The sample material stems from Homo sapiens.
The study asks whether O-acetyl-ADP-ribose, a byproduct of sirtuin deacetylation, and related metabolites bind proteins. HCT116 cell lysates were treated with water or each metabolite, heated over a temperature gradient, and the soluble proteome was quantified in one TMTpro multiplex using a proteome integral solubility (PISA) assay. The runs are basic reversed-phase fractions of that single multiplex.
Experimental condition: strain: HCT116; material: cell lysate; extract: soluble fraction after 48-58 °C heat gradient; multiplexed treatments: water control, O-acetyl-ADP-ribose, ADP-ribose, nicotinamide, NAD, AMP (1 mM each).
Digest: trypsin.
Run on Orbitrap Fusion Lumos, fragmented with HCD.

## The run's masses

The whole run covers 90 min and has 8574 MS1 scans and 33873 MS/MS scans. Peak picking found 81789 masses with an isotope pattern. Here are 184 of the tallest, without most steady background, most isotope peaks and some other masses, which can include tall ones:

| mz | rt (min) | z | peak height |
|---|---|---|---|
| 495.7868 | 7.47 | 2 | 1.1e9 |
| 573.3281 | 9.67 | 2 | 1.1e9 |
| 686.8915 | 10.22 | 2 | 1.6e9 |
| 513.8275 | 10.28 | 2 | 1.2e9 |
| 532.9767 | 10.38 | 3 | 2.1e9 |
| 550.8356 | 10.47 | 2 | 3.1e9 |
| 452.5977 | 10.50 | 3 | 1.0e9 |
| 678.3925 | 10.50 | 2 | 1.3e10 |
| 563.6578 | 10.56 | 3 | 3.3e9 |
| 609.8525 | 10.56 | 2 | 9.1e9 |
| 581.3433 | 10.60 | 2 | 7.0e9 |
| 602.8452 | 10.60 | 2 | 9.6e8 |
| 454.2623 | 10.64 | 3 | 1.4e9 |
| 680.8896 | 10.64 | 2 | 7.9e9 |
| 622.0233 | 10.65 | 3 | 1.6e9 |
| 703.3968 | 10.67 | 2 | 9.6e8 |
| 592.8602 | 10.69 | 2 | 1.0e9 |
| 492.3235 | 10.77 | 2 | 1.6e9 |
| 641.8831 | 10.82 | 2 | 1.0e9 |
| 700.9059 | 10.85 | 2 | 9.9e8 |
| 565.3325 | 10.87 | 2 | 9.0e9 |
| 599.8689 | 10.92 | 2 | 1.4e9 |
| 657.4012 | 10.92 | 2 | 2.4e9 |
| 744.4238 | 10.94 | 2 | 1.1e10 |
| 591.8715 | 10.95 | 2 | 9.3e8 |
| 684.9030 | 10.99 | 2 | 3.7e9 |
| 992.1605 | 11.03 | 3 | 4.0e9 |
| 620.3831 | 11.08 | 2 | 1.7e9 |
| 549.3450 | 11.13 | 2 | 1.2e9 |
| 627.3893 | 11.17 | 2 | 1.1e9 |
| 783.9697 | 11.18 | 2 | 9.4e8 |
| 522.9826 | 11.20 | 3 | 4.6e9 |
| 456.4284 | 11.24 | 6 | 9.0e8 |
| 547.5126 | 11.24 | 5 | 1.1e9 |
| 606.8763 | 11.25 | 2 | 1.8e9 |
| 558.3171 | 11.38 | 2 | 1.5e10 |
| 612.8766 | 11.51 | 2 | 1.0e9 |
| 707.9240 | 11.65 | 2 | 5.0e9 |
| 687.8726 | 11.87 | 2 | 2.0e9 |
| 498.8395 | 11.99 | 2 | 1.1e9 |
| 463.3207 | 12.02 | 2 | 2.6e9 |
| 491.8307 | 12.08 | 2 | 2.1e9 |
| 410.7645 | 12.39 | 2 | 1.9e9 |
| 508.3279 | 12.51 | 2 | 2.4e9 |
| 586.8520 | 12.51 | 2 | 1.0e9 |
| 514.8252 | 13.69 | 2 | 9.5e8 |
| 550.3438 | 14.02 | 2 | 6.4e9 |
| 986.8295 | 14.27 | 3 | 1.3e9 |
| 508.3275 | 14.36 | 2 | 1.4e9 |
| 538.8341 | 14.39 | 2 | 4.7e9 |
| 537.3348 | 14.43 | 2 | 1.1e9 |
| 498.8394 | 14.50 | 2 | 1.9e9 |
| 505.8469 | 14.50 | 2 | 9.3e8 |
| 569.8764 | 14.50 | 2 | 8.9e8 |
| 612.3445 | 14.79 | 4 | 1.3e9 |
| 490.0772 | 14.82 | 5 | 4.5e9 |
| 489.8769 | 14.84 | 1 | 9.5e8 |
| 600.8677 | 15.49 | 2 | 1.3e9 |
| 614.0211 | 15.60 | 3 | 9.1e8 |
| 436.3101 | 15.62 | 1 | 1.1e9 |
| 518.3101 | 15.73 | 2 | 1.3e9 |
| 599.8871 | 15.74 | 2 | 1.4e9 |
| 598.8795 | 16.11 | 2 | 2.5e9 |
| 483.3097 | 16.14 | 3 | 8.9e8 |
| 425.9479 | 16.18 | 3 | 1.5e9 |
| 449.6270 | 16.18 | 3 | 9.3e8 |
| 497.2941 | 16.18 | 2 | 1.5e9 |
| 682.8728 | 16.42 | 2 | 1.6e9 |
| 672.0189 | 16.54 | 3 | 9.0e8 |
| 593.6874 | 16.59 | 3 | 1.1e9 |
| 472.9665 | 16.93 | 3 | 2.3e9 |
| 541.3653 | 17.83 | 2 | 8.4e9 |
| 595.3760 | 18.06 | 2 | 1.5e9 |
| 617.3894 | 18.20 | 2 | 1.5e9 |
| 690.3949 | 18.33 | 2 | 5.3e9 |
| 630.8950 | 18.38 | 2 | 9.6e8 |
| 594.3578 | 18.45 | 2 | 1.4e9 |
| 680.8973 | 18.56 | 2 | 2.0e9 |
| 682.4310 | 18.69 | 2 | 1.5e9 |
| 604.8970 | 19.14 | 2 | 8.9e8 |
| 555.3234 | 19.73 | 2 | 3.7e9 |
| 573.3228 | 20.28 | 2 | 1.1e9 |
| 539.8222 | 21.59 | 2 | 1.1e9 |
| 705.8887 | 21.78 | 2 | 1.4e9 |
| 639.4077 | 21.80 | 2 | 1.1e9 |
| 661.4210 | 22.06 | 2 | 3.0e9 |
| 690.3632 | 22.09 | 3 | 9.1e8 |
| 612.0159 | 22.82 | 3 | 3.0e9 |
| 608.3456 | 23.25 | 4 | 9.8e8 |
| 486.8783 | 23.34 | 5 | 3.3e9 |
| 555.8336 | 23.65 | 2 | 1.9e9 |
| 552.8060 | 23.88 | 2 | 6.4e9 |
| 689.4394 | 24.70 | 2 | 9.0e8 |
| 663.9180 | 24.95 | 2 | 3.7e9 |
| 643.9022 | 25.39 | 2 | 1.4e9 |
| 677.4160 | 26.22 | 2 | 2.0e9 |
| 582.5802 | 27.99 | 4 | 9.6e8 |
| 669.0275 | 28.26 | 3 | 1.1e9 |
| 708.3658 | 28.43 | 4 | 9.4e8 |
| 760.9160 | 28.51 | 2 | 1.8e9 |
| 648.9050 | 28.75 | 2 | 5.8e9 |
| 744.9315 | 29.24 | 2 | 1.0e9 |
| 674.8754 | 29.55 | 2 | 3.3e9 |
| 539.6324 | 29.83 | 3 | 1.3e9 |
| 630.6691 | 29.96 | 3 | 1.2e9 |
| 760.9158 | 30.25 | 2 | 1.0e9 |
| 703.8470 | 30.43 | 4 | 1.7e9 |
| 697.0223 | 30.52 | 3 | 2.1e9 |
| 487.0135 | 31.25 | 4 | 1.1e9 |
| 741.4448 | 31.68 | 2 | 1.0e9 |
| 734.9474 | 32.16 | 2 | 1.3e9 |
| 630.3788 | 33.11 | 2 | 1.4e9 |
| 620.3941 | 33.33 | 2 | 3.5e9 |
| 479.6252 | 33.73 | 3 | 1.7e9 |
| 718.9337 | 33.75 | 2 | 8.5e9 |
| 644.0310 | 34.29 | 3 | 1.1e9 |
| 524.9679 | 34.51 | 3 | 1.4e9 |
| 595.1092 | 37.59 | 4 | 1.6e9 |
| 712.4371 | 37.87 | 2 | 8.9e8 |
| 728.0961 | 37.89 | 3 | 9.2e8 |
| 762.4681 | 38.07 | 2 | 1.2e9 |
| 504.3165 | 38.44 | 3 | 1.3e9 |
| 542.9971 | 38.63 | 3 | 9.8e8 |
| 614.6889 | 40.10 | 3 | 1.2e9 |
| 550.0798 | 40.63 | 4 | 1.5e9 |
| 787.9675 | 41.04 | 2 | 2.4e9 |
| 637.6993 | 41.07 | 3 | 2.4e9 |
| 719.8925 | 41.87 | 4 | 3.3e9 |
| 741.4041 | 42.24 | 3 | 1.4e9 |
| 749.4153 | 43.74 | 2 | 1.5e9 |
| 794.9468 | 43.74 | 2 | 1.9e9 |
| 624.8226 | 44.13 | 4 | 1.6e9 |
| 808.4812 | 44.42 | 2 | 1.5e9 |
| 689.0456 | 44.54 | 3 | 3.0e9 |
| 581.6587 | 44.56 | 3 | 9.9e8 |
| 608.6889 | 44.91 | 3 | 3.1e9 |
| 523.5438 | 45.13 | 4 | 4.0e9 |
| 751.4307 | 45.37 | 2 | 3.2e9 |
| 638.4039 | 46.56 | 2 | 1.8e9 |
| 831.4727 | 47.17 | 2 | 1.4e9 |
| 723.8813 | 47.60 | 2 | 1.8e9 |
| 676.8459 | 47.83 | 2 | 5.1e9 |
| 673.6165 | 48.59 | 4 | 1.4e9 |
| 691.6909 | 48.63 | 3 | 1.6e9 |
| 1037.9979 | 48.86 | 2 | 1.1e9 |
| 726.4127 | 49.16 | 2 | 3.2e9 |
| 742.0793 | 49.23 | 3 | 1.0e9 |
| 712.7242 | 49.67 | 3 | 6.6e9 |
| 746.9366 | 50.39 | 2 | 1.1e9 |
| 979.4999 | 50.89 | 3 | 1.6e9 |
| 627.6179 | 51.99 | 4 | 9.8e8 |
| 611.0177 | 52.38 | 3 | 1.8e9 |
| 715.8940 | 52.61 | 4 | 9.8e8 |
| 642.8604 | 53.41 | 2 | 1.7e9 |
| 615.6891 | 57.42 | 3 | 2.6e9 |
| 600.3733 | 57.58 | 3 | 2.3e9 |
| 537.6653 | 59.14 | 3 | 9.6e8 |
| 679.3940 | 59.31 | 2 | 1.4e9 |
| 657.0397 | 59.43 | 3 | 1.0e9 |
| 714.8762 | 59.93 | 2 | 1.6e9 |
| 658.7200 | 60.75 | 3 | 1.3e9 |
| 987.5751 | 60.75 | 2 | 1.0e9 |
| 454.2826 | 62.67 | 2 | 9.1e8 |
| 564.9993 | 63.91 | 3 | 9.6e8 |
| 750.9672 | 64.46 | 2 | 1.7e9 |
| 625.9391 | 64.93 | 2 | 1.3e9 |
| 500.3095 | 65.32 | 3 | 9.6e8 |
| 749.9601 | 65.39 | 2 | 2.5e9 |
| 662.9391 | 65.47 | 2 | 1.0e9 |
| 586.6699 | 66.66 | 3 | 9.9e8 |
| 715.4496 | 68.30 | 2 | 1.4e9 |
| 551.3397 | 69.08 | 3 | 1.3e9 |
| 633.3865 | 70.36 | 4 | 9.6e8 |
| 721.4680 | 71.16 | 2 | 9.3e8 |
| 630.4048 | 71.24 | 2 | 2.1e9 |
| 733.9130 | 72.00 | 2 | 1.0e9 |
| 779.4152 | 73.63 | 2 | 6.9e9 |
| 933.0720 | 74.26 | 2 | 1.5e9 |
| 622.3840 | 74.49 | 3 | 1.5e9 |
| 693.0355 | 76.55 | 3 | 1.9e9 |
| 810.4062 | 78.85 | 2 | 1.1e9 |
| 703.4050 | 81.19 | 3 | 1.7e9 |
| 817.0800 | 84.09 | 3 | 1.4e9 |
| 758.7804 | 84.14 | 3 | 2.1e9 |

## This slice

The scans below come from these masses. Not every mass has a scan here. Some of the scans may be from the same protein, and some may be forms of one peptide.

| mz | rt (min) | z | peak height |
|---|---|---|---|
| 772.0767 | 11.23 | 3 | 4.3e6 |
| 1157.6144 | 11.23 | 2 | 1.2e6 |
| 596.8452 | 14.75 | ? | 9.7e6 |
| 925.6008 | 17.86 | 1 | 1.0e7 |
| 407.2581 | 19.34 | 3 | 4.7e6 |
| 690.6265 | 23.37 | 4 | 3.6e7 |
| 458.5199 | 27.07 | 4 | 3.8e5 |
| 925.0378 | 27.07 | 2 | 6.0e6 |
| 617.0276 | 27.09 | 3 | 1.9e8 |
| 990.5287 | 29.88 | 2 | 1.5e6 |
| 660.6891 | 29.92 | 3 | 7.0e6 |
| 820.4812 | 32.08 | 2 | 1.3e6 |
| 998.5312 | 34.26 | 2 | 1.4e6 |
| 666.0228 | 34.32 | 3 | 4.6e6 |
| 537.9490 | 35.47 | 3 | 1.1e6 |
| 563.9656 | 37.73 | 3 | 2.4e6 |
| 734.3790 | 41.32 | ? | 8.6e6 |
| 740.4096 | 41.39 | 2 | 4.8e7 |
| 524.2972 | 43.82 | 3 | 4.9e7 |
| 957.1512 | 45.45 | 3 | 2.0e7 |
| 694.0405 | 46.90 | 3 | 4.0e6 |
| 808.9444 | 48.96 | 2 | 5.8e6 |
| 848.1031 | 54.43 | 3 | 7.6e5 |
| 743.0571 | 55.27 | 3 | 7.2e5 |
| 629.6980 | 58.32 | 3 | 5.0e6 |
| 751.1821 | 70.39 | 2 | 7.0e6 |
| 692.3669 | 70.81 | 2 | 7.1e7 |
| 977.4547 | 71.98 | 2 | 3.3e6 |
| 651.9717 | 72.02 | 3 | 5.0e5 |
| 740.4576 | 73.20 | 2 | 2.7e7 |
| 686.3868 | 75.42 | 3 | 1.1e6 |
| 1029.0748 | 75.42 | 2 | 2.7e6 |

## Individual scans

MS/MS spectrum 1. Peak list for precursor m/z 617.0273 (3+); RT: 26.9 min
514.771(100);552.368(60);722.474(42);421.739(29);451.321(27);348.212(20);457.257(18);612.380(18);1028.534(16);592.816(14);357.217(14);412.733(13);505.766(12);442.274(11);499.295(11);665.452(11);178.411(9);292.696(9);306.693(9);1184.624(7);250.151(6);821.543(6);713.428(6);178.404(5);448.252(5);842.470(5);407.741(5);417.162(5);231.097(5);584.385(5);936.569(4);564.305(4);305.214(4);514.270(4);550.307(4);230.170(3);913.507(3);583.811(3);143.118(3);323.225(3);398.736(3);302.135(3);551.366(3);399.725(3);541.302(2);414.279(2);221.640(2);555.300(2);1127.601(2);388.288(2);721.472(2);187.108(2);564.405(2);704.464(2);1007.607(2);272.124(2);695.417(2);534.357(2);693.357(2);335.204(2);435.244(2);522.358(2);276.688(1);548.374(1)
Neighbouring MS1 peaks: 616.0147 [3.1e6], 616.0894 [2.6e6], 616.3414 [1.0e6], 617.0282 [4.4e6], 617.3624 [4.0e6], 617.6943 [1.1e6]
Candidate: [+304.2071]-HGLTEADVGITK[+304.2071]
Estimated confidence: confident, 99%
Assigned peaks: {"451.321": "y1", "552.368": "y2", "276.688": "y2^2+", "665.452": "y3", "722.474": "y4", "821.543": "y5", "936.569": "y6", "1007.607": "y7", "442.274": "b1", "221.640": "b1^2+", "499.295": "b2", "250.151": "b2^2+", "612.380": "b3", "306.693": "b3^2+", "713.428": "b4", "357.217": "b4^2+", "842.470": "b5", "421.739": "b5^2+", "913.507": "b6", "457.257": "b6^2+", "1028.534": "b7", "514.771": "b7^2+", "1127.601": "b8", "564.305": "b8^2+", "1184.624": "b9", "592.816": "b9^2+", "534.357": "y2-H2O", "704.464": "y4-H2O", "695.417": "b4-H2O", "348.212": "b4-H2O^2+", "412.733": "b5-H2O^2+", "448.252": "b6-H2O^2+", "505.766": "b7-H2O^2+", "555.300": "b8-H2O^2+", "583.811": "b9-H2O^2+", "414.279": "a1", "584.385": "a3", "231.097": "internal-TE", "272.124": "internal-DVG", "302.135": "internal-TEA", "417.162": "internal-TEAD", "305.214": "tag ion"}

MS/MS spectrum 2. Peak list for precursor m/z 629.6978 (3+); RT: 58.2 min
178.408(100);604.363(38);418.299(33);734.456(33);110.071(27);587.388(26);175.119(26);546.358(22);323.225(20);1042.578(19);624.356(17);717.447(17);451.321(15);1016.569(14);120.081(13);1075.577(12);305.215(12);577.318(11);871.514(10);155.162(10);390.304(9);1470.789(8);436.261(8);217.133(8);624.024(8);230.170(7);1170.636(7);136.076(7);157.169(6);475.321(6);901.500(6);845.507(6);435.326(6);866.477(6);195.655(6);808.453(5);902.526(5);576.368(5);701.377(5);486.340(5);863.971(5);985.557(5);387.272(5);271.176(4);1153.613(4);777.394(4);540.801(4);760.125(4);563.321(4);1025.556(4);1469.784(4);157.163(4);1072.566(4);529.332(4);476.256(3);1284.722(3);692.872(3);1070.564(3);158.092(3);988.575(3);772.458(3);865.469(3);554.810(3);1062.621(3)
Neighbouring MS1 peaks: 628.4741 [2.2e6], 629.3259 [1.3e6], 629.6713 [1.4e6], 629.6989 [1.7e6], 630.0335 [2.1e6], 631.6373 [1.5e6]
Candidate: [+304.2071]-LGELQGNHFTVVLR
Estimated confidence: confident, 99%
Assigned peaks: {"175.119": "y1", "387.272": "y3", "486.340": "y4", "587.388": "y5", "734.456": "y6", "871.514": "y7", "436.261": "y7^2+", "985.557": "y8", "1042.578": "y9", "1170.636": "y10", "1469.784": "y13", "418.299": "b1", "475.321": "b2", "604.363": "b3", "717.447": "b4", "845.507": "b5", "902.526": "b6", "1016.569": "b7", "577.318": "b8^2+", "701.377": "b10^2+", "158.092": "y1-NH3", "271.176": "y2-NH3", "1025.556": "y9-NH3", "390.304": "a1", "576.368": "a3", "988.575": "a7", "624.024": "prec-NH3^3+", "110.071": "imm(H)", "120.081": "imm(F)", "305.215": "tag ion", "624.356": "prec-NH3^3+ isotope"}

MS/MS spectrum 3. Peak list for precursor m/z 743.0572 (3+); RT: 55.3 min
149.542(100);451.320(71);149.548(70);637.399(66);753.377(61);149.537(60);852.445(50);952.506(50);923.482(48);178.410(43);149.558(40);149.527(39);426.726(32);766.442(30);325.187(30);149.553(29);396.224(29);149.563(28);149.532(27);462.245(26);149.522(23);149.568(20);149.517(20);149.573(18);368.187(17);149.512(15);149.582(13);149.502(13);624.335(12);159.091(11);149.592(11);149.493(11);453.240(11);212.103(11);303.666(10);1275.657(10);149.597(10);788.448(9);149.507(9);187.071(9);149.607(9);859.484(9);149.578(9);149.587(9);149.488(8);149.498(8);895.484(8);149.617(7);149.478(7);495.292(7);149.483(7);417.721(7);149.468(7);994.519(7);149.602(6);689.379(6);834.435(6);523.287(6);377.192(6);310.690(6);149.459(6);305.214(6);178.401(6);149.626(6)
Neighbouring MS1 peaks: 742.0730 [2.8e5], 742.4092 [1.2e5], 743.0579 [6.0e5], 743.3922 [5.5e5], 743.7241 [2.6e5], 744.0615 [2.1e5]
Candidate: [+304.2071]-M[+15.9949]ATEVAAD[-18.0106]ALGEEWK[+304.2071]
Estimated confidence: probable, 85%
Assigned peaks: {"451.320": "y1", "637.399": "y2", "766.442": "y3", "895.484": "y4", "952.506": "y5", "523.287": "b2", "624.335": "b3", "753.377": "b4", "852.445": "b5", "923.482": "b6", "994.519": "b7", "1275.657": "b10", "310.690": "y2-NH3^2+", "689.379": "b4-CH4SO", "788.448": "b5-CH4SO", "834.435": "b5-H2O", "859.484": "b6-CH4SO", "495.292": "a2", "159.091": "imm(W)", "305.214": "tag ion"}

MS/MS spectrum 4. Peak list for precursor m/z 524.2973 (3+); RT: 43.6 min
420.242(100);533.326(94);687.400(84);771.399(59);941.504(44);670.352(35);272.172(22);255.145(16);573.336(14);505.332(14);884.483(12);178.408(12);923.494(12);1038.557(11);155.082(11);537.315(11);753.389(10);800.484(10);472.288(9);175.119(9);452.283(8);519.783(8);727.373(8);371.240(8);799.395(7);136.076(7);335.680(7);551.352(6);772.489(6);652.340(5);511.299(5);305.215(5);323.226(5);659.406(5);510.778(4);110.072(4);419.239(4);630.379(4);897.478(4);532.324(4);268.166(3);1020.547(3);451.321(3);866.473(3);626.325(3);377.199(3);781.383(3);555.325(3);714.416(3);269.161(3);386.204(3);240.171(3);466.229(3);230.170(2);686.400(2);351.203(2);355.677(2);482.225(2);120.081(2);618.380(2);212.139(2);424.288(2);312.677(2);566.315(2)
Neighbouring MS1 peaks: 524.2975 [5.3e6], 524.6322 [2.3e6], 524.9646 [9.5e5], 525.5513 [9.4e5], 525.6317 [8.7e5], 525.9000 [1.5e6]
Candidate: [+304.2071]-DIPGLTD[-18.0106]TTVPR
Estimated confidence: probable, 85%
Assigned peaks: {"175.119": "y1", "272.172": "y2", "371.240": "y3", "472.288": "y4", "573.336": "y5", "670.352": "y6", "335.680": "y6^2+", "771.399": "y7", "386.204": "y7^2+", "884.483": "y8", "941.504": "y9", "1038.557": "y10", "519.783": "y10^2+", "420.242": "b1", "533.326": "b2", "630.379": "b3", "687.400": "b4", "800.484": "b5", "255.145": "y2-NH3", "555.325": "y5-H2O", "652.340": "y6-H2O", "753.389": "y7-H2O", "377.199": "y7-H2O^2+", "866.473": "y8-H2O", "923.494": "y9-H2O", "1020.547": "y10-H2O", "510.778": "y10-H2O^2+", "505.332": "a2", "659.406": "a4", "772.489": "a5", "155.082": "internal-PG", "268.166": "internal-IPG", "466.229": "internal-PGLTD[-18.0106]", "305.215": "tag ion"}

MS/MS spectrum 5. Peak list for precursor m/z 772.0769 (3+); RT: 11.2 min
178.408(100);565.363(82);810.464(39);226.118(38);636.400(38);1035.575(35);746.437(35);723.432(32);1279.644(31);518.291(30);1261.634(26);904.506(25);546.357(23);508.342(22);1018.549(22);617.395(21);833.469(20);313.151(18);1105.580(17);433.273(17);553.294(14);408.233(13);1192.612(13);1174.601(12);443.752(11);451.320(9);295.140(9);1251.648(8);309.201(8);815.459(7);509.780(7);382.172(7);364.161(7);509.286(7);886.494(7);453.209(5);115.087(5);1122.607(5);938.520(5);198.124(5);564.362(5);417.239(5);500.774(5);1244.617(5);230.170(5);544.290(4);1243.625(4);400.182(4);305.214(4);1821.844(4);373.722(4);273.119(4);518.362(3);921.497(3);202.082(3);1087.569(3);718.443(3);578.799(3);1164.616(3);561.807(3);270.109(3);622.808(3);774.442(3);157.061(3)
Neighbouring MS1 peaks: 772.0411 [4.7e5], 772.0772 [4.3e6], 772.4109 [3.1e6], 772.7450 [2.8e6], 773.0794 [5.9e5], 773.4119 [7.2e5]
Candidate: [+304.2071]-QIAESANSSSPQSSAGGK[+304.2071]
Estimated confidence: confident, 99%
Assigned peaks: {"451.320": "y1", "508.342": "y2", "565.363": "y3", "636.400": "y4", "723.432": "y5", "810.464": "y6", "938.520": "y7", "1035.575": "y8", "518.291": "y8^2+", "1122.607": "y9", "561.807": "y9^2+", "433.273": "b1", "546.357": "b2", "617.395": "b3", "746.437": "b4", "833.469": "b5", "904.506": "b6", "1018.549": "b7", "1105.580": "b8", "1192.612": "b9", "1279.644": "b10", "921.497": "y7-NH3", "509.286": "y8-H2O^2+", "509.780": "y8-NH3^2+", "553.294": "y9-NH3^2+", "815.459": "b5-H2O", "886.494": "b6-H2O", "1087.569": "b8-H2O", "1174.601": "b9-H2O", "1261.634": "b10-H2O", "518.362": "a2", "718.443": "a4", "1164.616": "a9", "1251.648": "a10", "198.124": "internal-PQ-CO", "202.082": "internal-NS", "226.118": "internal-PQ", "273.119": "internal-SAN", "295.140": "internal-SPQ-H2O", "313.151": "internal-SPQ", "400.182": "internal-SSPQ", "305.214": "tag ion"}

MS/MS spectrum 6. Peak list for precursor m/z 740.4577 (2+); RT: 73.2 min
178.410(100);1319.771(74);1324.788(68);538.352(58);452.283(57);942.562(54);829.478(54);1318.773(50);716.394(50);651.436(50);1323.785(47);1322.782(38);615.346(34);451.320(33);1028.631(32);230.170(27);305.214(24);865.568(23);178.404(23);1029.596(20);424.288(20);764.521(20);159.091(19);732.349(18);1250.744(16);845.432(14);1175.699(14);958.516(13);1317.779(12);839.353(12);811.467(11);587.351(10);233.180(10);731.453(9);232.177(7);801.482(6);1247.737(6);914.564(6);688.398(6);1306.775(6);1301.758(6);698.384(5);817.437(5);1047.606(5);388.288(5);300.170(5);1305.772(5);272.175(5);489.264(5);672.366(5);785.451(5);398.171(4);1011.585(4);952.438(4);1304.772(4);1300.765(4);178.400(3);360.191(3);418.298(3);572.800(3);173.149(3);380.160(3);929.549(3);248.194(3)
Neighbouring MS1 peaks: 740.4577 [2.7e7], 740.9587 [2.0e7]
Candidate: [+304.2071]-FYTLLSK[+304.2071]
Estimated confidence: confident, 99%
Assigned peaks: {"451.320": "y1", "538.352": "y2", "651.436": "y3", "764.521": "y4", "865.568": "y5", "1028.631": "y6", "452.283": "b1", "615.346": "b2", "716.394": "b3", "829.478": "b4", "942.562": "b5", "1029.596": "b6", "698.384": "b3-H2O", "811.467": "b4-H2O", "1011.585": "b6-H2O", "424.288": "a1", "587.351": "a2", "688.398": "a3", "801.482": "a4", "914.564": "a5", "731.453": "prec-H2O^2+", "305.214": "tag ion"}

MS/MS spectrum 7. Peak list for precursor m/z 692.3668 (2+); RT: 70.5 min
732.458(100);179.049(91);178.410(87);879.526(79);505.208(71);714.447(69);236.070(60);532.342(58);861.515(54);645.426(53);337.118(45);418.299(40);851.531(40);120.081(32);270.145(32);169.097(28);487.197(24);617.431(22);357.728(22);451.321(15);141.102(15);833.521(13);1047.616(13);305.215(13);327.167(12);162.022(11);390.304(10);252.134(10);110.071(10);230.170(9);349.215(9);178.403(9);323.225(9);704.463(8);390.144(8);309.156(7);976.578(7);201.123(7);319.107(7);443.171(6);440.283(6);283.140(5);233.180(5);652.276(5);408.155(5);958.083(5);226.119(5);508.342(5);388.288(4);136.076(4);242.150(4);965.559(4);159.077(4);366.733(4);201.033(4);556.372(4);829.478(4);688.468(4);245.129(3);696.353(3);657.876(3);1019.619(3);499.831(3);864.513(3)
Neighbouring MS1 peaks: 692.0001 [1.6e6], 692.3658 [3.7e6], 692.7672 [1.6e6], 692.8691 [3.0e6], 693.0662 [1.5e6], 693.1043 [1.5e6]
Candidate: [+304.2071]-LNISFPATGC[+57.0215]
Estimated confidence: confident, 99%
Assigned peaks: {"179.049": "y1", "236.070": "y2", "337.118": "y3", "408.155": "y4", "505.208": "y5", "652.276": "y6", "418.299": "b1", "532.342": "b2", "645.426": "b3", "732.458": "b4", "879.526": "b5", "976.578": "b6", "1047.616": "b7", "319.107": "y3-H2O", "390.144": "y4-H2O", "487.197": "y5-H2O", "714.447": "b4-H2O", "861.515": "b5-H2O", "390.304": "a1", "617.431": "a3", "704.463": "a4", "851.531": "a5", "1019.619": "a7", "141.102": "internal-PA-CO", "159.077": "internal-TG", "169.097": "internal-PA", "201.123": "internal-IS", "245.129": "internal-FP", "252.134": "internal-PAT-H2O", "270.145": "internal-PAT", "327.167": "internal-PATG", "120.081": "imm(F)", "305.215": "tag ion"}

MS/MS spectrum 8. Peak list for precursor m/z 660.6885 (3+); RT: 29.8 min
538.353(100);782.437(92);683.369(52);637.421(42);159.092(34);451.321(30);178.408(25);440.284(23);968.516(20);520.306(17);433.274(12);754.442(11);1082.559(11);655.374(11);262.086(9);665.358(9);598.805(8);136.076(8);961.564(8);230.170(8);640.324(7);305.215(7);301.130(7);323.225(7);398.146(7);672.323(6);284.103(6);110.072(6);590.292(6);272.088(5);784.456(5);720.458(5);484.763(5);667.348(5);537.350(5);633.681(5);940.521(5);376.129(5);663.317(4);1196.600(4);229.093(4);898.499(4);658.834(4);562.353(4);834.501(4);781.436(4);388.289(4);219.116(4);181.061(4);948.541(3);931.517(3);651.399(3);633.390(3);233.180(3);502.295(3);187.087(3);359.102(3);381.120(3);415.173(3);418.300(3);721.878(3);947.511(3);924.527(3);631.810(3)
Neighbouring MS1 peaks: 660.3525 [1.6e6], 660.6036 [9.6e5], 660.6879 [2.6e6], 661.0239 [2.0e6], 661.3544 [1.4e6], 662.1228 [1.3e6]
Candidate: [+304.2071]-QSYVWNNM[+15.9949]VSK[+304.2071]
Estimated confidence: confident, 99%
Assigned peaks: {"451.321": "y1", "538.353": "y2", "637.421": "y3", "784.456": "y4", "898.499": "y5", "433.274": "b1", "520.306": "b2", "683.369": "b3", "782.437": "b4", "968.516": "b5", "1082.559": "b6", "1196.600": "b7", "720.458": "y4-CH4SO", "834.501": "y5-CH4SO", "948.541": "y6-CH4SO", "721.878": "y9-H2O^2+", "502.295": "b2-H2O", "665.358": "b3-H2O", "655.374": "a3", "754.442": "a4", "940.521": "a5", "229.093": "internal-NN", "262.086": "internal-NM[+15.9949]", "301.130": "internal-WN", "376.129": "internal-NNM[+15.9949]", "415.173": "internal-WNN", "136.076": "imm(Y)", "159.092": "imm(W)", "305.215": "tag ion"}

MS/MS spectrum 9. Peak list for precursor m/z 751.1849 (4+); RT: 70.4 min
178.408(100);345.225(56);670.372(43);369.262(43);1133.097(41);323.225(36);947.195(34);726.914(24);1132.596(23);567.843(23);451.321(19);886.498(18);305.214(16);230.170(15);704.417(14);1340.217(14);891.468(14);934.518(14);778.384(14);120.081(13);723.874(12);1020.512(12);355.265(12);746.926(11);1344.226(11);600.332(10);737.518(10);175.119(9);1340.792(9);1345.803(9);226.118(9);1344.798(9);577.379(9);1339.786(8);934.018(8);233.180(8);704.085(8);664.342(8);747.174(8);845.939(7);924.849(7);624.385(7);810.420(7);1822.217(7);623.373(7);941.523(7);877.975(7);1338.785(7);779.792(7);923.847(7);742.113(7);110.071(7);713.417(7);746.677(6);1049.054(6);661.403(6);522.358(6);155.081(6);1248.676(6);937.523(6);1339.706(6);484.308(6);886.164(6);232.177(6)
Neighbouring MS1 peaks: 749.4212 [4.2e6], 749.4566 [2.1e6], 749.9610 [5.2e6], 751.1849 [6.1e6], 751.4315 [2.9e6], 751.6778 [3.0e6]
Candidate: unassigned

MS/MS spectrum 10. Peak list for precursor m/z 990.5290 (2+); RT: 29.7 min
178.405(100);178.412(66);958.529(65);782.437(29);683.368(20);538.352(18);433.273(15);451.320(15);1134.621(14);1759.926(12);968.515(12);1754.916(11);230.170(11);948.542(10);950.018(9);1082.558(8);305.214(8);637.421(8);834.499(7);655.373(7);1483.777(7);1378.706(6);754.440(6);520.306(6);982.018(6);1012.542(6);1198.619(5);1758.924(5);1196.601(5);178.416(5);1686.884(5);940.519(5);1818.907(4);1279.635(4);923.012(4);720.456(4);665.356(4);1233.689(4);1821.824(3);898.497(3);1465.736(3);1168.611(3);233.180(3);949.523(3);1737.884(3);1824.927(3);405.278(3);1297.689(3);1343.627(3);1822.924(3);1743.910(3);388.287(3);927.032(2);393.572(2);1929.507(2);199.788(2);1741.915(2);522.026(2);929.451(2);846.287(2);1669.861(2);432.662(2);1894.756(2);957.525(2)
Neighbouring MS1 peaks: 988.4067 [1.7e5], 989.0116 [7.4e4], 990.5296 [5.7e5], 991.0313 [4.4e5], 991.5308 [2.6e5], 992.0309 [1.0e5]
Same neutral mass as scan 8, at another charge and at about the same time. Shared peaks include that scan's b4, b5, b6, b7, y1, y2, y3 and y5.
Candidate: [+304.2071]-QSYVWNNM[+15.9949]VSK[+304.2071]
Estimated confidence: confident, 99%
Assigned peaks: {"451.320": "y1", "538.352": "y2", "637.421": "y3", "898.497": "y5", "1012.542": "y6", "1198.619": "y7", "1297.689": "y8", "433.273": "b1", "520.306": "b2", "683.368": "b3", "782.437": "b4", "968.515": "b5", "1082.558": "b6", "1196.601": "b7", "1343.627": "b8", "720.456": "y4-CH4SO", "834.499": "y5-CH4SO", "948.542": "y6-CH4SO", "1134.621": "y7-CH4SO", "1233.689": "y8-CH4SO", "1483.777": "y10-CH4SO", "665.356": "b3-H2O", "1279.635": "b8-CH4SO", "1378.706": "b9-CH4SO", "1465.736": "b10-CH4SO", "405.278": "a1", "655.373": "a3", "754.440": "a4", "940.519": "a5", "1168.611": "a7", "958.529": "prec-CH4SO^2+", "982.018": "prec-NH3^2+", "305.214": "tag ion"}

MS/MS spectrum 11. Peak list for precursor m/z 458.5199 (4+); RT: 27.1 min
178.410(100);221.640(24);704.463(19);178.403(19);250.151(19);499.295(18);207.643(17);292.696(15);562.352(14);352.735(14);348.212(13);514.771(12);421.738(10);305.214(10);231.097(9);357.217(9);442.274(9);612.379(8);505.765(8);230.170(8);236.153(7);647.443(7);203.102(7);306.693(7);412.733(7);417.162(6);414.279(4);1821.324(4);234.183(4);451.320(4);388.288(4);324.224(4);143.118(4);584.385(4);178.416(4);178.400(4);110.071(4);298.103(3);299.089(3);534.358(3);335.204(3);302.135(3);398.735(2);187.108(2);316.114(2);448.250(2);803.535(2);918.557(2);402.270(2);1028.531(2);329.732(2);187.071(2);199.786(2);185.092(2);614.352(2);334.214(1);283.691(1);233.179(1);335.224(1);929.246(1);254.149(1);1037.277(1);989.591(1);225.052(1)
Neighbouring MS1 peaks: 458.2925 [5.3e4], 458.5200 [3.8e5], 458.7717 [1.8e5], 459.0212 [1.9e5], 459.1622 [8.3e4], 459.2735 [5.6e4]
Relative to scan 1, this peptide measures about 18.01 Da lighter. The peaks in common include scan 1's b2^2+, b3, b3^2+, b4^2+, b5^2+, b7, b7^2+ and y1. Moved by the same mass: scan 1's y2 to 534.358, y3 to 647.443, y4 to 704.463, y5 to 803.535, y6 to 918.557.
Candidate: [+304.2071]-HGLTEADVGIT[-18.0106]K[+304.2071]
Estimated confidence: probable, 90%
Assigned peaks: {"451.320": "y1", "534.358": "y2", "647.443": "y3", "324.224": "y3^2+", "704.463": "y4", "352.735": "y4^2+", "803.535": "y5", "402.270": "y5^2+", "918.557": "y6", "989.591": "y7", "442.274": "b1", "221.640": "b1^2+", "499.295": "b2", "250.151": "b2^2+", "612.379": "b3", "306.693": "b3^2+", "357.217": "b4^2+", "421.738": "b5^2+", "1028.531": "b7", "514.771": "b7^2+", "348.212": "b4-H2O^2+", "412.733": "b5-H2O^2+", "448.250": "b6-H2O^2+", "505.765": "b7-H2O^2+", "414.279": "a1", "584.385": "a3", "187.071": "internal-AD", "203.102": "internal-TE-CO", "231.097": "internal-TE", "254.149": "internal-GIT[-18.0106]", "298.103": "internal-EAD-H2O", "302.135": "internal-TEA", "316.114": "internal-EAD", "417.162": "internal-TEAD", "110.071": "imm(H)", "305.214": "tag ion"}

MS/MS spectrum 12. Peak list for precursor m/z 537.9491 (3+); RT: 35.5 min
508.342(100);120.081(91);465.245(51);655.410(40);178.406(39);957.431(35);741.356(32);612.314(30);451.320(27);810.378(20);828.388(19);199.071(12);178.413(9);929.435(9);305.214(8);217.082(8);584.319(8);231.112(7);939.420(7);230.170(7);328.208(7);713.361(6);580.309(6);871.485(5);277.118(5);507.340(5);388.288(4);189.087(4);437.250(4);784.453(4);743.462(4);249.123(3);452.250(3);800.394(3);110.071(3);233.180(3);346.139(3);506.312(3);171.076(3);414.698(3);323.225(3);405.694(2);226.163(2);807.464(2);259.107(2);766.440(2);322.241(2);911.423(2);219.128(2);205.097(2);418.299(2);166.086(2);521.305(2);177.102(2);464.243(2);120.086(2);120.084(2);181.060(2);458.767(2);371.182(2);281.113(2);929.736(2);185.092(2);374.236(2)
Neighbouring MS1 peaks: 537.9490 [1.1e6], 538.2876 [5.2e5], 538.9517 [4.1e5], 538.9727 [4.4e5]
Candidate: [+304.2071]-C[+57.0215]FESEFGK[+304.2071]
Estimated confidence: confident, 99%
Assigned peaks: {"451.320": "y1", "226.163": "y1^2+", "508.342": "y2", "655.410": "y3", "328.208": "y3^2+", "784.453": "y4", "871.485": "y5", "465.245": "b1", "612.314": "b2", "741.356": "b3", "828.388": "b4", "957.431": "b5", "766.440": "y4-H2O", "810.378": "b4-H2O", "939.420": "b5-H2O", "437.250": "a1", "584.319": "a2", "713.361": "a3", "800.394": "a4", "929.435": "a5", "177.102": "internal-FG-CO", "189.087": "internal-ES-CO", "199.071": "internal-ES-H2O", "205.097": "internal-FG", "217.082": "internal-ES", "249.123": "internal-FE-CO", "259.107": "internal-FE-H2O", "277.118": "internal-FE", "120.081": "imm(F)", "305.214": "tag ion"}

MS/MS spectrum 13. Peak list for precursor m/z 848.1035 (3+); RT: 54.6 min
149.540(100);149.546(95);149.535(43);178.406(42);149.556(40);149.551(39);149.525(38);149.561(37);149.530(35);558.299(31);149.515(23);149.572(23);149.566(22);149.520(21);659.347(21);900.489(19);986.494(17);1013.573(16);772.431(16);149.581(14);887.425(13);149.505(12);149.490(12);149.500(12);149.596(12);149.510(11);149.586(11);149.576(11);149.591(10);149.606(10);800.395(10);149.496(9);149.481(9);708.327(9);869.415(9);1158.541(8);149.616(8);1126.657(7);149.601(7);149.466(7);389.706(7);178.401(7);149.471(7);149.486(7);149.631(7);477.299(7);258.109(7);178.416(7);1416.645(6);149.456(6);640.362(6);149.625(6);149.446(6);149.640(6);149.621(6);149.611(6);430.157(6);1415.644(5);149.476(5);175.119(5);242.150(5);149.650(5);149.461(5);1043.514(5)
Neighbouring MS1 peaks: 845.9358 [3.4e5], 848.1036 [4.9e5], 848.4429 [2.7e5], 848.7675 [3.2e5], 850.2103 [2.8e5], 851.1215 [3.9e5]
Candidate: [+304.2071]-ATYC[+57.0215]SVGDQELLQITPQGTR via the M+1 peak
Estimated confidence: confident, 99%
Assigned peaks: {"175.119": "y1", "558.299": "y5", "659.347": "y6", "772.431": "y7", "900.489": "y8", "1013.573": "y9", "1126.657": "y10", "477.299": "b2", "640.362": "b3", "800.395": "b4", "887.425": "b5", "986.494": "b6", "1043.514": "b7", "1158.541": "b8", "1415.644": "b10", "869.415": "b5-H2O", "1416.645": "b10 isotope"}

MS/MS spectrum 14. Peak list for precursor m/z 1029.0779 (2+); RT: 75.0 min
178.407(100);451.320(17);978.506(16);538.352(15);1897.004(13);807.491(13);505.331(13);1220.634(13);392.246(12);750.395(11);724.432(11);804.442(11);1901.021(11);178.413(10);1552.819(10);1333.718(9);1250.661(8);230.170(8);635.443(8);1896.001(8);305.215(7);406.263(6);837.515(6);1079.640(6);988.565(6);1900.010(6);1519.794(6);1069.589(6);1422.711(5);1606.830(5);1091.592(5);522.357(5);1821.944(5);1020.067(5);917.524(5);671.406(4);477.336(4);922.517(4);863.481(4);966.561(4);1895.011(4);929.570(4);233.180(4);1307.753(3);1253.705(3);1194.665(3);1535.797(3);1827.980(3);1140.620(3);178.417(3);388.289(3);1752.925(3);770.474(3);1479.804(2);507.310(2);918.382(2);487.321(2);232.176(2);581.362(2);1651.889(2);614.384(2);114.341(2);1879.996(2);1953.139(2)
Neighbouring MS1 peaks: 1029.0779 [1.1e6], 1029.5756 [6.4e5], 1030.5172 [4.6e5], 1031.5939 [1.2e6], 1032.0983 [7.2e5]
Candidate: [+304.2071]-TTAGDIDIELWSK[+304.2071]
Estimated confidence: confident, 99%
Assigned peaks: {"451.320": "y1", "538.352": "y2", "724.432": "y3", "837.515": "y4", "966.561": "y5", "1079.640": "y6", "1194.665": "y7", "1307.753": "y8", "1479.804": "y10", "1651.889": "y12", "406.263": "b1", "507.310": "b2", "750.395": "b5", "863.481": "b6", "978.506": "b7", "1091.592": "b8", "1220.634": "b9", "1333.718": "b10", "1519.794": "b11", "1606.830": "b12", "1020.067": "prec-H2O^2+", "305.215": "tag ion"}

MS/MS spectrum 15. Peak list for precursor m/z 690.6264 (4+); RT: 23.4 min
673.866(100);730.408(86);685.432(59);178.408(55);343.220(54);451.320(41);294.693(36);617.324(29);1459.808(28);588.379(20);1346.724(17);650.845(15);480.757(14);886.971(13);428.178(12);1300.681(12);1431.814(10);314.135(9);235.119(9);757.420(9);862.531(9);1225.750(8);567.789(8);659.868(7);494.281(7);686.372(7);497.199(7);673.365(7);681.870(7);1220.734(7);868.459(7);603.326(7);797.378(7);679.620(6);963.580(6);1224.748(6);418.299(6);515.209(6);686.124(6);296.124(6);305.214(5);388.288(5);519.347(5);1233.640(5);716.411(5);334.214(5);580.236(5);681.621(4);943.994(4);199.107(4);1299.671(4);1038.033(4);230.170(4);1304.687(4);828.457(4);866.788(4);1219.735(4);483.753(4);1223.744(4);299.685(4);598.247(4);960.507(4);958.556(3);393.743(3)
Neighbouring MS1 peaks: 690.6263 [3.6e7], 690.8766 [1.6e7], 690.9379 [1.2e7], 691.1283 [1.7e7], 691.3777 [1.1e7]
Candidate: [+304.2071]-GTRPEDSSVLIPTDNSTPHK[+304.2071]
Estimated confidence: confident, 99%
Assigned peaks: {"451.320": "y1", "588.379": "y2", "294.693": "y2^2+", "685.432": "y3", "343.220": "y3^2+", "393.743": "y4^2+", "494.281": "y6^2+", "1300.681": "y9", "650.845": "y9^2+", "960.507": "b6", "480.757": "b6^2+", "567.789": "b8^2+", "1233.640": "b9", "617.324": "b9^2+", "1346.724": "b10", "673.866": "b10^2+", "1459.808": "b11", "730.408": "b11^2+", "886.971": "b14^2+", "943.994": "b15^2+", "1038.033": "b17^2+", "828.457": "b5-NH3", "1431.814": "a11", "686.124": "prec-H2O^4+", "686.372": "prec-NH3^4+", "199.107": "internal-PT", "235.119": "internal-PH", "296.124": "internal-PTD-H2O", "314.135": "internal-PTD", "428.178": "internal-PTDN", "515.209": "internal-PTDNS", "305.214": "tag ion"}

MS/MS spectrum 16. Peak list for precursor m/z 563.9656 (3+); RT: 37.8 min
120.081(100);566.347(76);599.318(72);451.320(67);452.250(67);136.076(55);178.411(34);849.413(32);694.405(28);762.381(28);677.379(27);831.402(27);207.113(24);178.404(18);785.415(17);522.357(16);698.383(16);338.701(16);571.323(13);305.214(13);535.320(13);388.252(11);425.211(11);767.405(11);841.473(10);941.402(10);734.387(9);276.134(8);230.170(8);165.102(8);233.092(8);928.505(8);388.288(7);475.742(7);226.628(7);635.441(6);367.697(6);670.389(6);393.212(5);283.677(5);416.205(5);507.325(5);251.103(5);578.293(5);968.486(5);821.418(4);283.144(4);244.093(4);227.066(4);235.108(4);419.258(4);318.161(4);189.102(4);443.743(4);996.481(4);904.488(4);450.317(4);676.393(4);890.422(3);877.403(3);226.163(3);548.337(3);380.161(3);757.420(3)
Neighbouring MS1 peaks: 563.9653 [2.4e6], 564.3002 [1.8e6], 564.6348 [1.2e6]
Candidate: [+304.2071]-M[+15.9949]FYSFQDK[+304.2071]
Estimated confidence: confident, 99%
Assigned peaks: {"451.320": "y1", "226.163": "y1^2+", "566.347": "y2", "283.677": "y2^2+", "694.405": "y3", "841.473": "y4", "928.505": "y5", "452.250": "b1", "599.318": "b2", "762.381": "b3", "849.413": "b4", "996.481": "b5", "548.337": "y2-H2O", "676.393": "y3-H2O", "677.379": "y3-NH3", "338.701": "y3-H2O^2+", "535.320": "b2-CH4SO", "698.383": "b3-CH4SO", "785.415": "b4-CH4SO", "831.402": "b4-H2O", "571.323": "a2", "734.387": "a3", "821.418": "a4", "968.486": "a5", "207.113": "internal-SF-CO", "233.092": "internal-YS-H2O", "235.108": "internal-SF", "244.093": "internal-QD", "251.103": "internal-YS", "276.134": "internal-FQ", "120.081": "imm(F)", "136.076": "imm(Y)", "305.214": "tag ion"}

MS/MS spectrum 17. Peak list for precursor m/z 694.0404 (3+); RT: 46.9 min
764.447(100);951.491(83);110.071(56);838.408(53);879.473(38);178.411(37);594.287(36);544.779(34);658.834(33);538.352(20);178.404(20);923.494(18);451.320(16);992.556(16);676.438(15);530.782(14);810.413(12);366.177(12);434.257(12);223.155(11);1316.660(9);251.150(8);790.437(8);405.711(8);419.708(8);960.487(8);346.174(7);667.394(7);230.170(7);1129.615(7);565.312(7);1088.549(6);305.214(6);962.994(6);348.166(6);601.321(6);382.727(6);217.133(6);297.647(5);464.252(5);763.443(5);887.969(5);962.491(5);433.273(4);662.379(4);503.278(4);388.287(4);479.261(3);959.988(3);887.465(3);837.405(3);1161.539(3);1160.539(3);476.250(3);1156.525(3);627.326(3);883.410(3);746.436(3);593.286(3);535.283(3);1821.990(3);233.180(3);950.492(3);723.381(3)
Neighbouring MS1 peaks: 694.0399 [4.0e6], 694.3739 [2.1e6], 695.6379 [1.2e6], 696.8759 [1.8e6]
Candidate: [+304.2071]-EC[+57.0215]PFLHIDPESK[+304.2071]
Estimated confidence: confident, 99%
Assigned peaks: {"451.320": "y1", "538.352": "y2", "667.394": "y3", "764.447": "y4", "382.727": "y4^2+", "879.473": "y5", "992.556": "y6", "1129.615": "y7", "565.312": "y7^2+", "434.257": "b1", "594.287": "b2", "838.408": "b4", "951.491": "b5", "1088.549": "b6", "544.779": "b6^2+", "601.321": "b7^2+", "1316.660": "b8", "658.834": "b8^2+", "746.436": "y4-H2O", "810.413": "a4", "923.494": "a5", "223.155": "internal-LH-CO", "251.150": "internal-LH", "366.177": "internal-HID", "479.261": "internal-LHID", "723.381": "internal-PFLHID", "110.071": "imm(H)", "305.214": "tag ion"}

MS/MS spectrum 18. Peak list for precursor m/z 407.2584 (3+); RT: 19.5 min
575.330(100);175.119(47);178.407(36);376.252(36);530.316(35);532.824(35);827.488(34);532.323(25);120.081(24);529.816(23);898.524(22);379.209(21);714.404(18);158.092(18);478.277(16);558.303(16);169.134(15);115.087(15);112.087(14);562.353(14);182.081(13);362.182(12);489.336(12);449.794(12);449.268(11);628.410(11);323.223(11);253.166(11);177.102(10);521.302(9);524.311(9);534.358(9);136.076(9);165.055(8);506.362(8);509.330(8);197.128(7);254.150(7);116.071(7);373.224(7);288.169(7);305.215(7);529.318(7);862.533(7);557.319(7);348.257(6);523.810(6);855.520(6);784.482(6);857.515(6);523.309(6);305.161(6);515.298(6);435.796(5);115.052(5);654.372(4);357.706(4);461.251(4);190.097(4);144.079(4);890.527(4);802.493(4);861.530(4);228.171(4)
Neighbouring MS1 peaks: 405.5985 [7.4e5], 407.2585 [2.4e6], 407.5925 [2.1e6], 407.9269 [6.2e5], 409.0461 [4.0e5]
Candidate: [+304.2071]-ALRPVGFR
Estimated confidence: confident, 99%
Assigned peaks: {"175.119": "y1", "379.209": "y3", "478.277": "y4", "575.330": "y5", "288.169": "y5^2+", "376.252": "b1", "489.336": "b2", "323.223": "b3^2+", "449.794": "b6^2+", "158.092": "y1-NH3", "305.161": "y2-NH3", "362.182": "y3-NH3", "461.251": "y4-NH3", "558.303": "y5-NH3", "714.404": "y6-NH3", "357.706": "y6-NH3^2+", "827.488": "y7-NH3", "628.410": "b3-NH3", "348.257": "a1", "169.134": "internal-PV-CO", "197.128": "internal-PV", "254.150": "internal-PVG", "112.087": "imm(R-NH3)", "120.081": "imm(F)", "305.215": "tag ion"}

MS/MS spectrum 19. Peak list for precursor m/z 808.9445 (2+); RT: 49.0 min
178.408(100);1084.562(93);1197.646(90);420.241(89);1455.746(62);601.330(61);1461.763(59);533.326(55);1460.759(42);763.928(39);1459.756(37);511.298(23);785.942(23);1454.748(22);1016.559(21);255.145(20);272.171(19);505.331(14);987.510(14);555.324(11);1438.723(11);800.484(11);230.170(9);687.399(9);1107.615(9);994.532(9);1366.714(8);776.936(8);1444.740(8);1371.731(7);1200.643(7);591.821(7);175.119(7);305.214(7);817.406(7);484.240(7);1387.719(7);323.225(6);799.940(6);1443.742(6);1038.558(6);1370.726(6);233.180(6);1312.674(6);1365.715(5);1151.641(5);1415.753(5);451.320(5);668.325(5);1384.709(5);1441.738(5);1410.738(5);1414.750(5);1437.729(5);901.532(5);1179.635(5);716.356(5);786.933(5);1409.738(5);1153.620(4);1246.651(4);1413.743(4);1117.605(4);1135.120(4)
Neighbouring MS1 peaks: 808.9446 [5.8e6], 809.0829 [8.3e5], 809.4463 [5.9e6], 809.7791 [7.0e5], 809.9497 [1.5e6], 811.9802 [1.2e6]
Relative to scan 4, the neutral mass is about 46.00 Da heavier. Shared peaks include scan 4's b1, b2, b4, b5, y1 and y2. Shifted by that mass: that scan's y6 to 716.356, y7 to 817.406, y9 to 987.510, y10 to 1084.562.
Candidate: [+304.2071]-DIPGLTDTT[+27.9949]VPR
Estimated confidence: likely, 75%
Next best: [+304.2071]-DIPGLTDT[+27.9949]TVPR (unlikely, 10%)
Assigned peaks for the leading candidate: {"175.119": "y1", "272.171": "y2", "601.330": "y5", "716.356": "y6", "817.406": "y7", "987.510": "y9", "1084.562": "y10", "1197.646": "y11", "420.241": "b1", "533.326": "b2", "687.399": "b4", "800.484": "b5", "901.532": "b6", "1016.559": "b7", "1117.605": "b8", "1246.651": "b9", "255.145": "y2-NH3", "1179.635": "y11-H2O", "505.331": "a2", "799.940": "prec-H2O^2+", "484.240": "internal-PGLTD", "305.214": "tag ion"}

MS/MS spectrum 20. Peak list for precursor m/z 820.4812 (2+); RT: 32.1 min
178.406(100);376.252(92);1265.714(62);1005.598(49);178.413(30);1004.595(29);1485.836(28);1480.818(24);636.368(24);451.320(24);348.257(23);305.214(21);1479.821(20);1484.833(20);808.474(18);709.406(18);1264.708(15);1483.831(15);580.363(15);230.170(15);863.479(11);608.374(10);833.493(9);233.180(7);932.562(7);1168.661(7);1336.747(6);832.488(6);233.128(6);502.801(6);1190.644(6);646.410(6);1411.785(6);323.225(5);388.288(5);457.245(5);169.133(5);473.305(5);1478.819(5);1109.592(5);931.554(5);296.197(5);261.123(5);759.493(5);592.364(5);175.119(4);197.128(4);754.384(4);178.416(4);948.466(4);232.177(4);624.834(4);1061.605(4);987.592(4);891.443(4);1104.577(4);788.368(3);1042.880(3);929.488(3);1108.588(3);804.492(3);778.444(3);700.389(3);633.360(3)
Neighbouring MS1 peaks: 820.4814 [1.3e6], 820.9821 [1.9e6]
Candidate: [+304.2071]-APYPVVEEK[+304.2071]
Estimated confidence: confident, 99%
Assigned peaks: {"451.320": "y1", "580.363": "y2", "709.406": "y3", "808.474": "y4", "1004.595": "y6", "502.801": "y6^2+", "1264.708": "y8", "376.252": "b1", "473.305": "b2", "636.368": "b3", "832.488": "b5", "931.554": "b6", "348.257": "a1", "608.374": "a3", "804.492": "a5", "296.197": "internal-PVV", "457.245": "internal-PYPV", "305.214": "tag ion"}
Another precursor seems to contribute: [+304.2071]-DILLQQQQQLGHGGPEAAPR, charge 3, m/z 820.78; its peaks: y1 175.119, b3 646.410, y8 754.384, b4 759.493, y9 891.443, y10 948.466

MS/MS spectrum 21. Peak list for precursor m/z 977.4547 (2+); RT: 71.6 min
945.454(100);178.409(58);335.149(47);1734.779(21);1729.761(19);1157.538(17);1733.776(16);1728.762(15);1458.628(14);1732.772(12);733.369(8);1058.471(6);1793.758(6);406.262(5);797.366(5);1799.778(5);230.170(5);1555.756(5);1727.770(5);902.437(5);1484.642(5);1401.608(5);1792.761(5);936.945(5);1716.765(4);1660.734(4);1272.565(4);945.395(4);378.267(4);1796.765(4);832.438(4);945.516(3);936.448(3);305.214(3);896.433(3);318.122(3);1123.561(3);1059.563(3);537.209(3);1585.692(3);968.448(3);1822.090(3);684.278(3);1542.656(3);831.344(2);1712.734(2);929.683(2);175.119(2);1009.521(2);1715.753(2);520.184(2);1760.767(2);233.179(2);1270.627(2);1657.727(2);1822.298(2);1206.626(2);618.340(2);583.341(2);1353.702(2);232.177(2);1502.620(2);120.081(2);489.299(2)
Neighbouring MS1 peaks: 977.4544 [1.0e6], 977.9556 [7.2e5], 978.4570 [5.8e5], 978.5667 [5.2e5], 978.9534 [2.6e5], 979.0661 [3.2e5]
Candidate: [+304.2071]-TM[+15.9949]EDVLNFFSDC[+57.0215]R
Estimated confidence: confident, 99%
Assigned peaks: {"175.119": "y1", "335.149": "y2", "537.209": "y4", "684.278": "y5", "831.344": "y6", "945.395": "y7", "1058.471": "y8", "1157.538": "y9", "1272.565": "y10", "1401.608": "y11", "406.262": "b1", "797.366": "b4", "896.433": "b5", "1009.521": "b6", "1123.561": "b7", "1270.627": "b8", "318.122": "y2-NH3", "520.184": "y4-NH3", "1484.642": "y12-CH4SO", "489.299": "b2-CH4SO", "618.340": "b3-CH4SO", "733.369": "b4-CH4SO", "832.438": "b5-CH4SO", "945.516": "b6-CH4SO", "1059.563": "b7-CH4SO", "1206.626": "b8-CH4SO", "1353.702": "b9-CH4SO", "1555.756": "b11-CH4SO", "378.267": "a1", "945.454": "prec-CH4SO^2+", "968.448": "prec-H2O^2+", "120.081": "imm(F)", "305.214": "tag ion"}

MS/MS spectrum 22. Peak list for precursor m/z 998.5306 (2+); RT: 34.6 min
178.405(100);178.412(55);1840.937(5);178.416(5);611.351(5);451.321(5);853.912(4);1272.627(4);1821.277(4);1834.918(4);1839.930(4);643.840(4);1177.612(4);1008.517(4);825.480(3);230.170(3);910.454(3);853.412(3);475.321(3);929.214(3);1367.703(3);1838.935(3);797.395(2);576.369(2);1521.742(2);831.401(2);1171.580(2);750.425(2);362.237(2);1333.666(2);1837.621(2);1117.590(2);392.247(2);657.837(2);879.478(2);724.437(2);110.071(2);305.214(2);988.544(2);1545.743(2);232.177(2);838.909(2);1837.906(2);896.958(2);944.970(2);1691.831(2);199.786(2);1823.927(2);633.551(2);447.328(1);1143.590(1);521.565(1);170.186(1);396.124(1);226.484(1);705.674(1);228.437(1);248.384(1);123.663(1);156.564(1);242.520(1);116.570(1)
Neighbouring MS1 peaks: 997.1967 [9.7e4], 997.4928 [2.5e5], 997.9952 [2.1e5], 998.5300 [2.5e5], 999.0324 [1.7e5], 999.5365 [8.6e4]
Candidate: [+304.2071]-GITSSEEYTLC[+57.0215]K[+304.2071]
Estimated confidence: confident, 99%
Assigned peaks: {"451.321": "y1", "611.351": "y2", "724.437": "y3", "825.480": "y4", "988.544": "y5", "1117.590": "y6", "1333.666": "y8", "1521.742": "y10", "362.237": "b1", "475.321": "b2", "576.369": "b3", "750.425": "b5", "879.478": "b6", "1008.517": "b7", "1171.580": "b8", "1272.627": "b9", "1545.743": "b11", "1367.703": "b10-H2O", "447.328": "a2", "1143.590": "a8", "305.214": "tag ion"}

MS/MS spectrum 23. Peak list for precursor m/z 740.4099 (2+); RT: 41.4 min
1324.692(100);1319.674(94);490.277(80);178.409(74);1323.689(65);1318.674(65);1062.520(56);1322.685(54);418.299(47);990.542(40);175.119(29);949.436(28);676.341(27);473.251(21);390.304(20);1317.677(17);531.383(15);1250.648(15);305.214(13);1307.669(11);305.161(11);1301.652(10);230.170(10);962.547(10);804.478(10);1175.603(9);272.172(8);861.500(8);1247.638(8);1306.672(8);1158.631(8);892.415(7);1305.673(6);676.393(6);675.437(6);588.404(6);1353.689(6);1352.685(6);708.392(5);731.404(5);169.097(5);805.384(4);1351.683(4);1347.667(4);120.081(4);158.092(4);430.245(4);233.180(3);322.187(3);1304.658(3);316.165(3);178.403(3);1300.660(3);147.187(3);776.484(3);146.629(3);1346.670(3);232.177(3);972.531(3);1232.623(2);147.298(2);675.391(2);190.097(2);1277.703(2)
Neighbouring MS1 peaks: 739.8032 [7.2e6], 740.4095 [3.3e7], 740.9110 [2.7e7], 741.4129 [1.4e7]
Candidate: [+304.2071]-ILGSEGEPAFR
Estimated confidence: confident, 99%
Assigned peaks: {"175.119": "y1", "322.187": "y2", "490.277": "y4", "676.341": "y6", "805.384": "y7", "892.415": "y8", "949.436": "y9", "1062.520": "y10", "418.299": "b1", "531.383": "b2", "588.404": "b3", "675.437": "b4", "804.478": "b5", "861.500": "b6", "990.542": "b7", "1158.631": "b9", "158.092": "y1-NH3", "305.161": "y2-NH3", "473.251": "y4-NH3", "972.531": "b7-H2O", "390.304": "a1", "776.484": "a5", "962.547": "a7", "731.404": "prec-H2O^2+", "169.097": "internal-PA", "316.165": "internal-PAF", "120.081": "imm(F)", "305.214": "tag ion"}

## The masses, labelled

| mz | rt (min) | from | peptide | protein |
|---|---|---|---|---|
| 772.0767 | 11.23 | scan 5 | [+304.2071]-QIAESANSSSPQSSAGGK[+304.2071] | HELZ |
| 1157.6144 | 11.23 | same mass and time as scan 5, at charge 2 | [+304.2071]-QIAESANSSSPQSSAGGK[+304.2071] | HELZ |
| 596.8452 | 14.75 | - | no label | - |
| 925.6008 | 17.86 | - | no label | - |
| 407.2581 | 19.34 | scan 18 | [+304.2071]-ALRPVGFR | ITGB5 |
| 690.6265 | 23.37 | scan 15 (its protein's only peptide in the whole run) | [+304.2071]-GTRPEDSSVLIPTDNSTPHK[+304.2071] | SUPT6H (or a close relative) (rests on one peptide) |
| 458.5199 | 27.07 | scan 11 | [+304.2071]-HGLTEADVGIT[-18.0106]K[+304.2071] | PUS7 |
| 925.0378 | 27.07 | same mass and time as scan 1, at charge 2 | [+304.2071]-HGLTEADVGITK[+304.2071] | PUS7 |
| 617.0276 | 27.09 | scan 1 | [+304.2071]-HGLTEADVGITK[+304.2071] | PUS7 |
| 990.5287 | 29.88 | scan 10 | [+304.2071]-QSYVWNNM[+15.9949]VSK[+304.2071] | PUS7 |
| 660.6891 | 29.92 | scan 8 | [+304.2071]-QSYVWNNM[+15.9949]VSK[+304.2071] | PUS7 |
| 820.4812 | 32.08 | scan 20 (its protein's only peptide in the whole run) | [+304.2071]-APYPVVEEK[+304.2071] | FBXW9 (rests on one peptide) |
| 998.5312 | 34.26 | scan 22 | [+304.2071]-GITSSEEYTLC[+57.0215]K[+304.2071] | HELZ |
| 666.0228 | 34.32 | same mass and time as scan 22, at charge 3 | [+304.2071]-GITSSEEYTLC[+57.0215]K[+304.2071] | HELZ |
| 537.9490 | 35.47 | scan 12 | [+304.2071]-C[+57.0215]FESEFGK[+304.2071] | ITGB5 |
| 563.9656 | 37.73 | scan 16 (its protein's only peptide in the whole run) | [+304.2071]-M[+15.9949]FYSFQDK[+304.2071] | STK38L (or a close relative) (rests on one peptide) |
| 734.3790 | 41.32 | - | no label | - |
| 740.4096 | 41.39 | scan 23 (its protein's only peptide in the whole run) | [+304.2071]-ILGSEGEPAFR | GPX8 (rests on one peptide) |
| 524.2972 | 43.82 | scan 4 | [+304.2071]-DIPGLTD[-18.0106]TTVPR | RPS6 |
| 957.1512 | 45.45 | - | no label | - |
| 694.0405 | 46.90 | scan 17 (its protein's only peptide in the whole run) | [+304.2071]-EC[+57.0215]PFLHIDPESK[+304.2071] | CPSF4 (rests on one peptide) |
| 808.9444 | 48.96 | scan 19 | [+304.2071]-DIPGLTDTT[+27.9949]VPR (site uncertain) | RPS6 |
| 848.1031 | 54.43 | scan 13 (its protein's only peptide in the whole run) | [+304.2071]-ATYC[+57.0215]SVGDQELLQITPQGTR via the M+1 peak | BRCA1 (rests on one peptide) |
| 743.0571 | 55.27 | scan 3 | [+304.2071]-M[+15.9949]ATEVAAD[-18.0106]ALGEEWK[+304.2071] | RPS6 |
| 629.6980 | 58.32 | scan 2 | [+304.2071]-LGELQGNHFTVVLR | PUS7 |
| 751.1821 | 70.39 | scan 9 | no label | - |
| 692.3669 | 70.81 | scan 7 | [+304.2071]-LNISFPATGC[+57.0215] | RPS6 |
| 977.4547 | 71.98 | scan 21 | [+304.2071]-TM[+15.9949]EDVLNFFSDC[+57.0215]R | GRSF1 |
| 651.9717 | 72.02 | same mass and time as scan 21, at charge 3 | [+304.2071]-TM[+15.9949]EDVLNFFSDC[+57.0215]R | GRSF1 |
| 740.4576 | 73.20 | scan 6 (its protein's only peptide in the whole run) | [+304.2071]-FYTLLSK[+304.2071] | DENND4C (rests on one peptide) |
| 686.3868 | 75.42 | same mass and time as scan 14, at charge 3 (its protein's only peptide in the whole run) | [+304.2071]-TTAGDIDIELWSK[+304.2071] | CWC27 (rests on one peptide) |
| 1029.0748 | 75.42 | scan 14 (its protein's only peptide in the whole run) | [+304.2071]-TTAGDIDIELWSK[+304.2071] | CWC27 (rests on one peptide) |

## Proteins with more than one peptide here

- Scans 1, 2, 8, 10 and 11: 3 peptides of Pseudouridylate synthase 7 homolog (PUS7, Q96PZ0). These scans cover residues 107-118, 337-350 and 480-490 of its 661 residues.
- Scans 3, 4, 7 and 19: 3 peptides of Small ribosomal subunit protein eS6 (RPS6, P62753). These scans cover residues 3-12, 32-46 and 120-131 of its 249 residues.
- Scans 5 and 22: 2 peptides of Probable helicase with zinc finger domain (HELZ, P42694). These scans cover residues 174-185 and 1874-1891 of its 1942 residues.
- Scans 12 and 18: 2 peptides of Integrin beta-5 (ITGB5, P18084). These scans cover residues 443-450 and 535-542 of its 799 residues.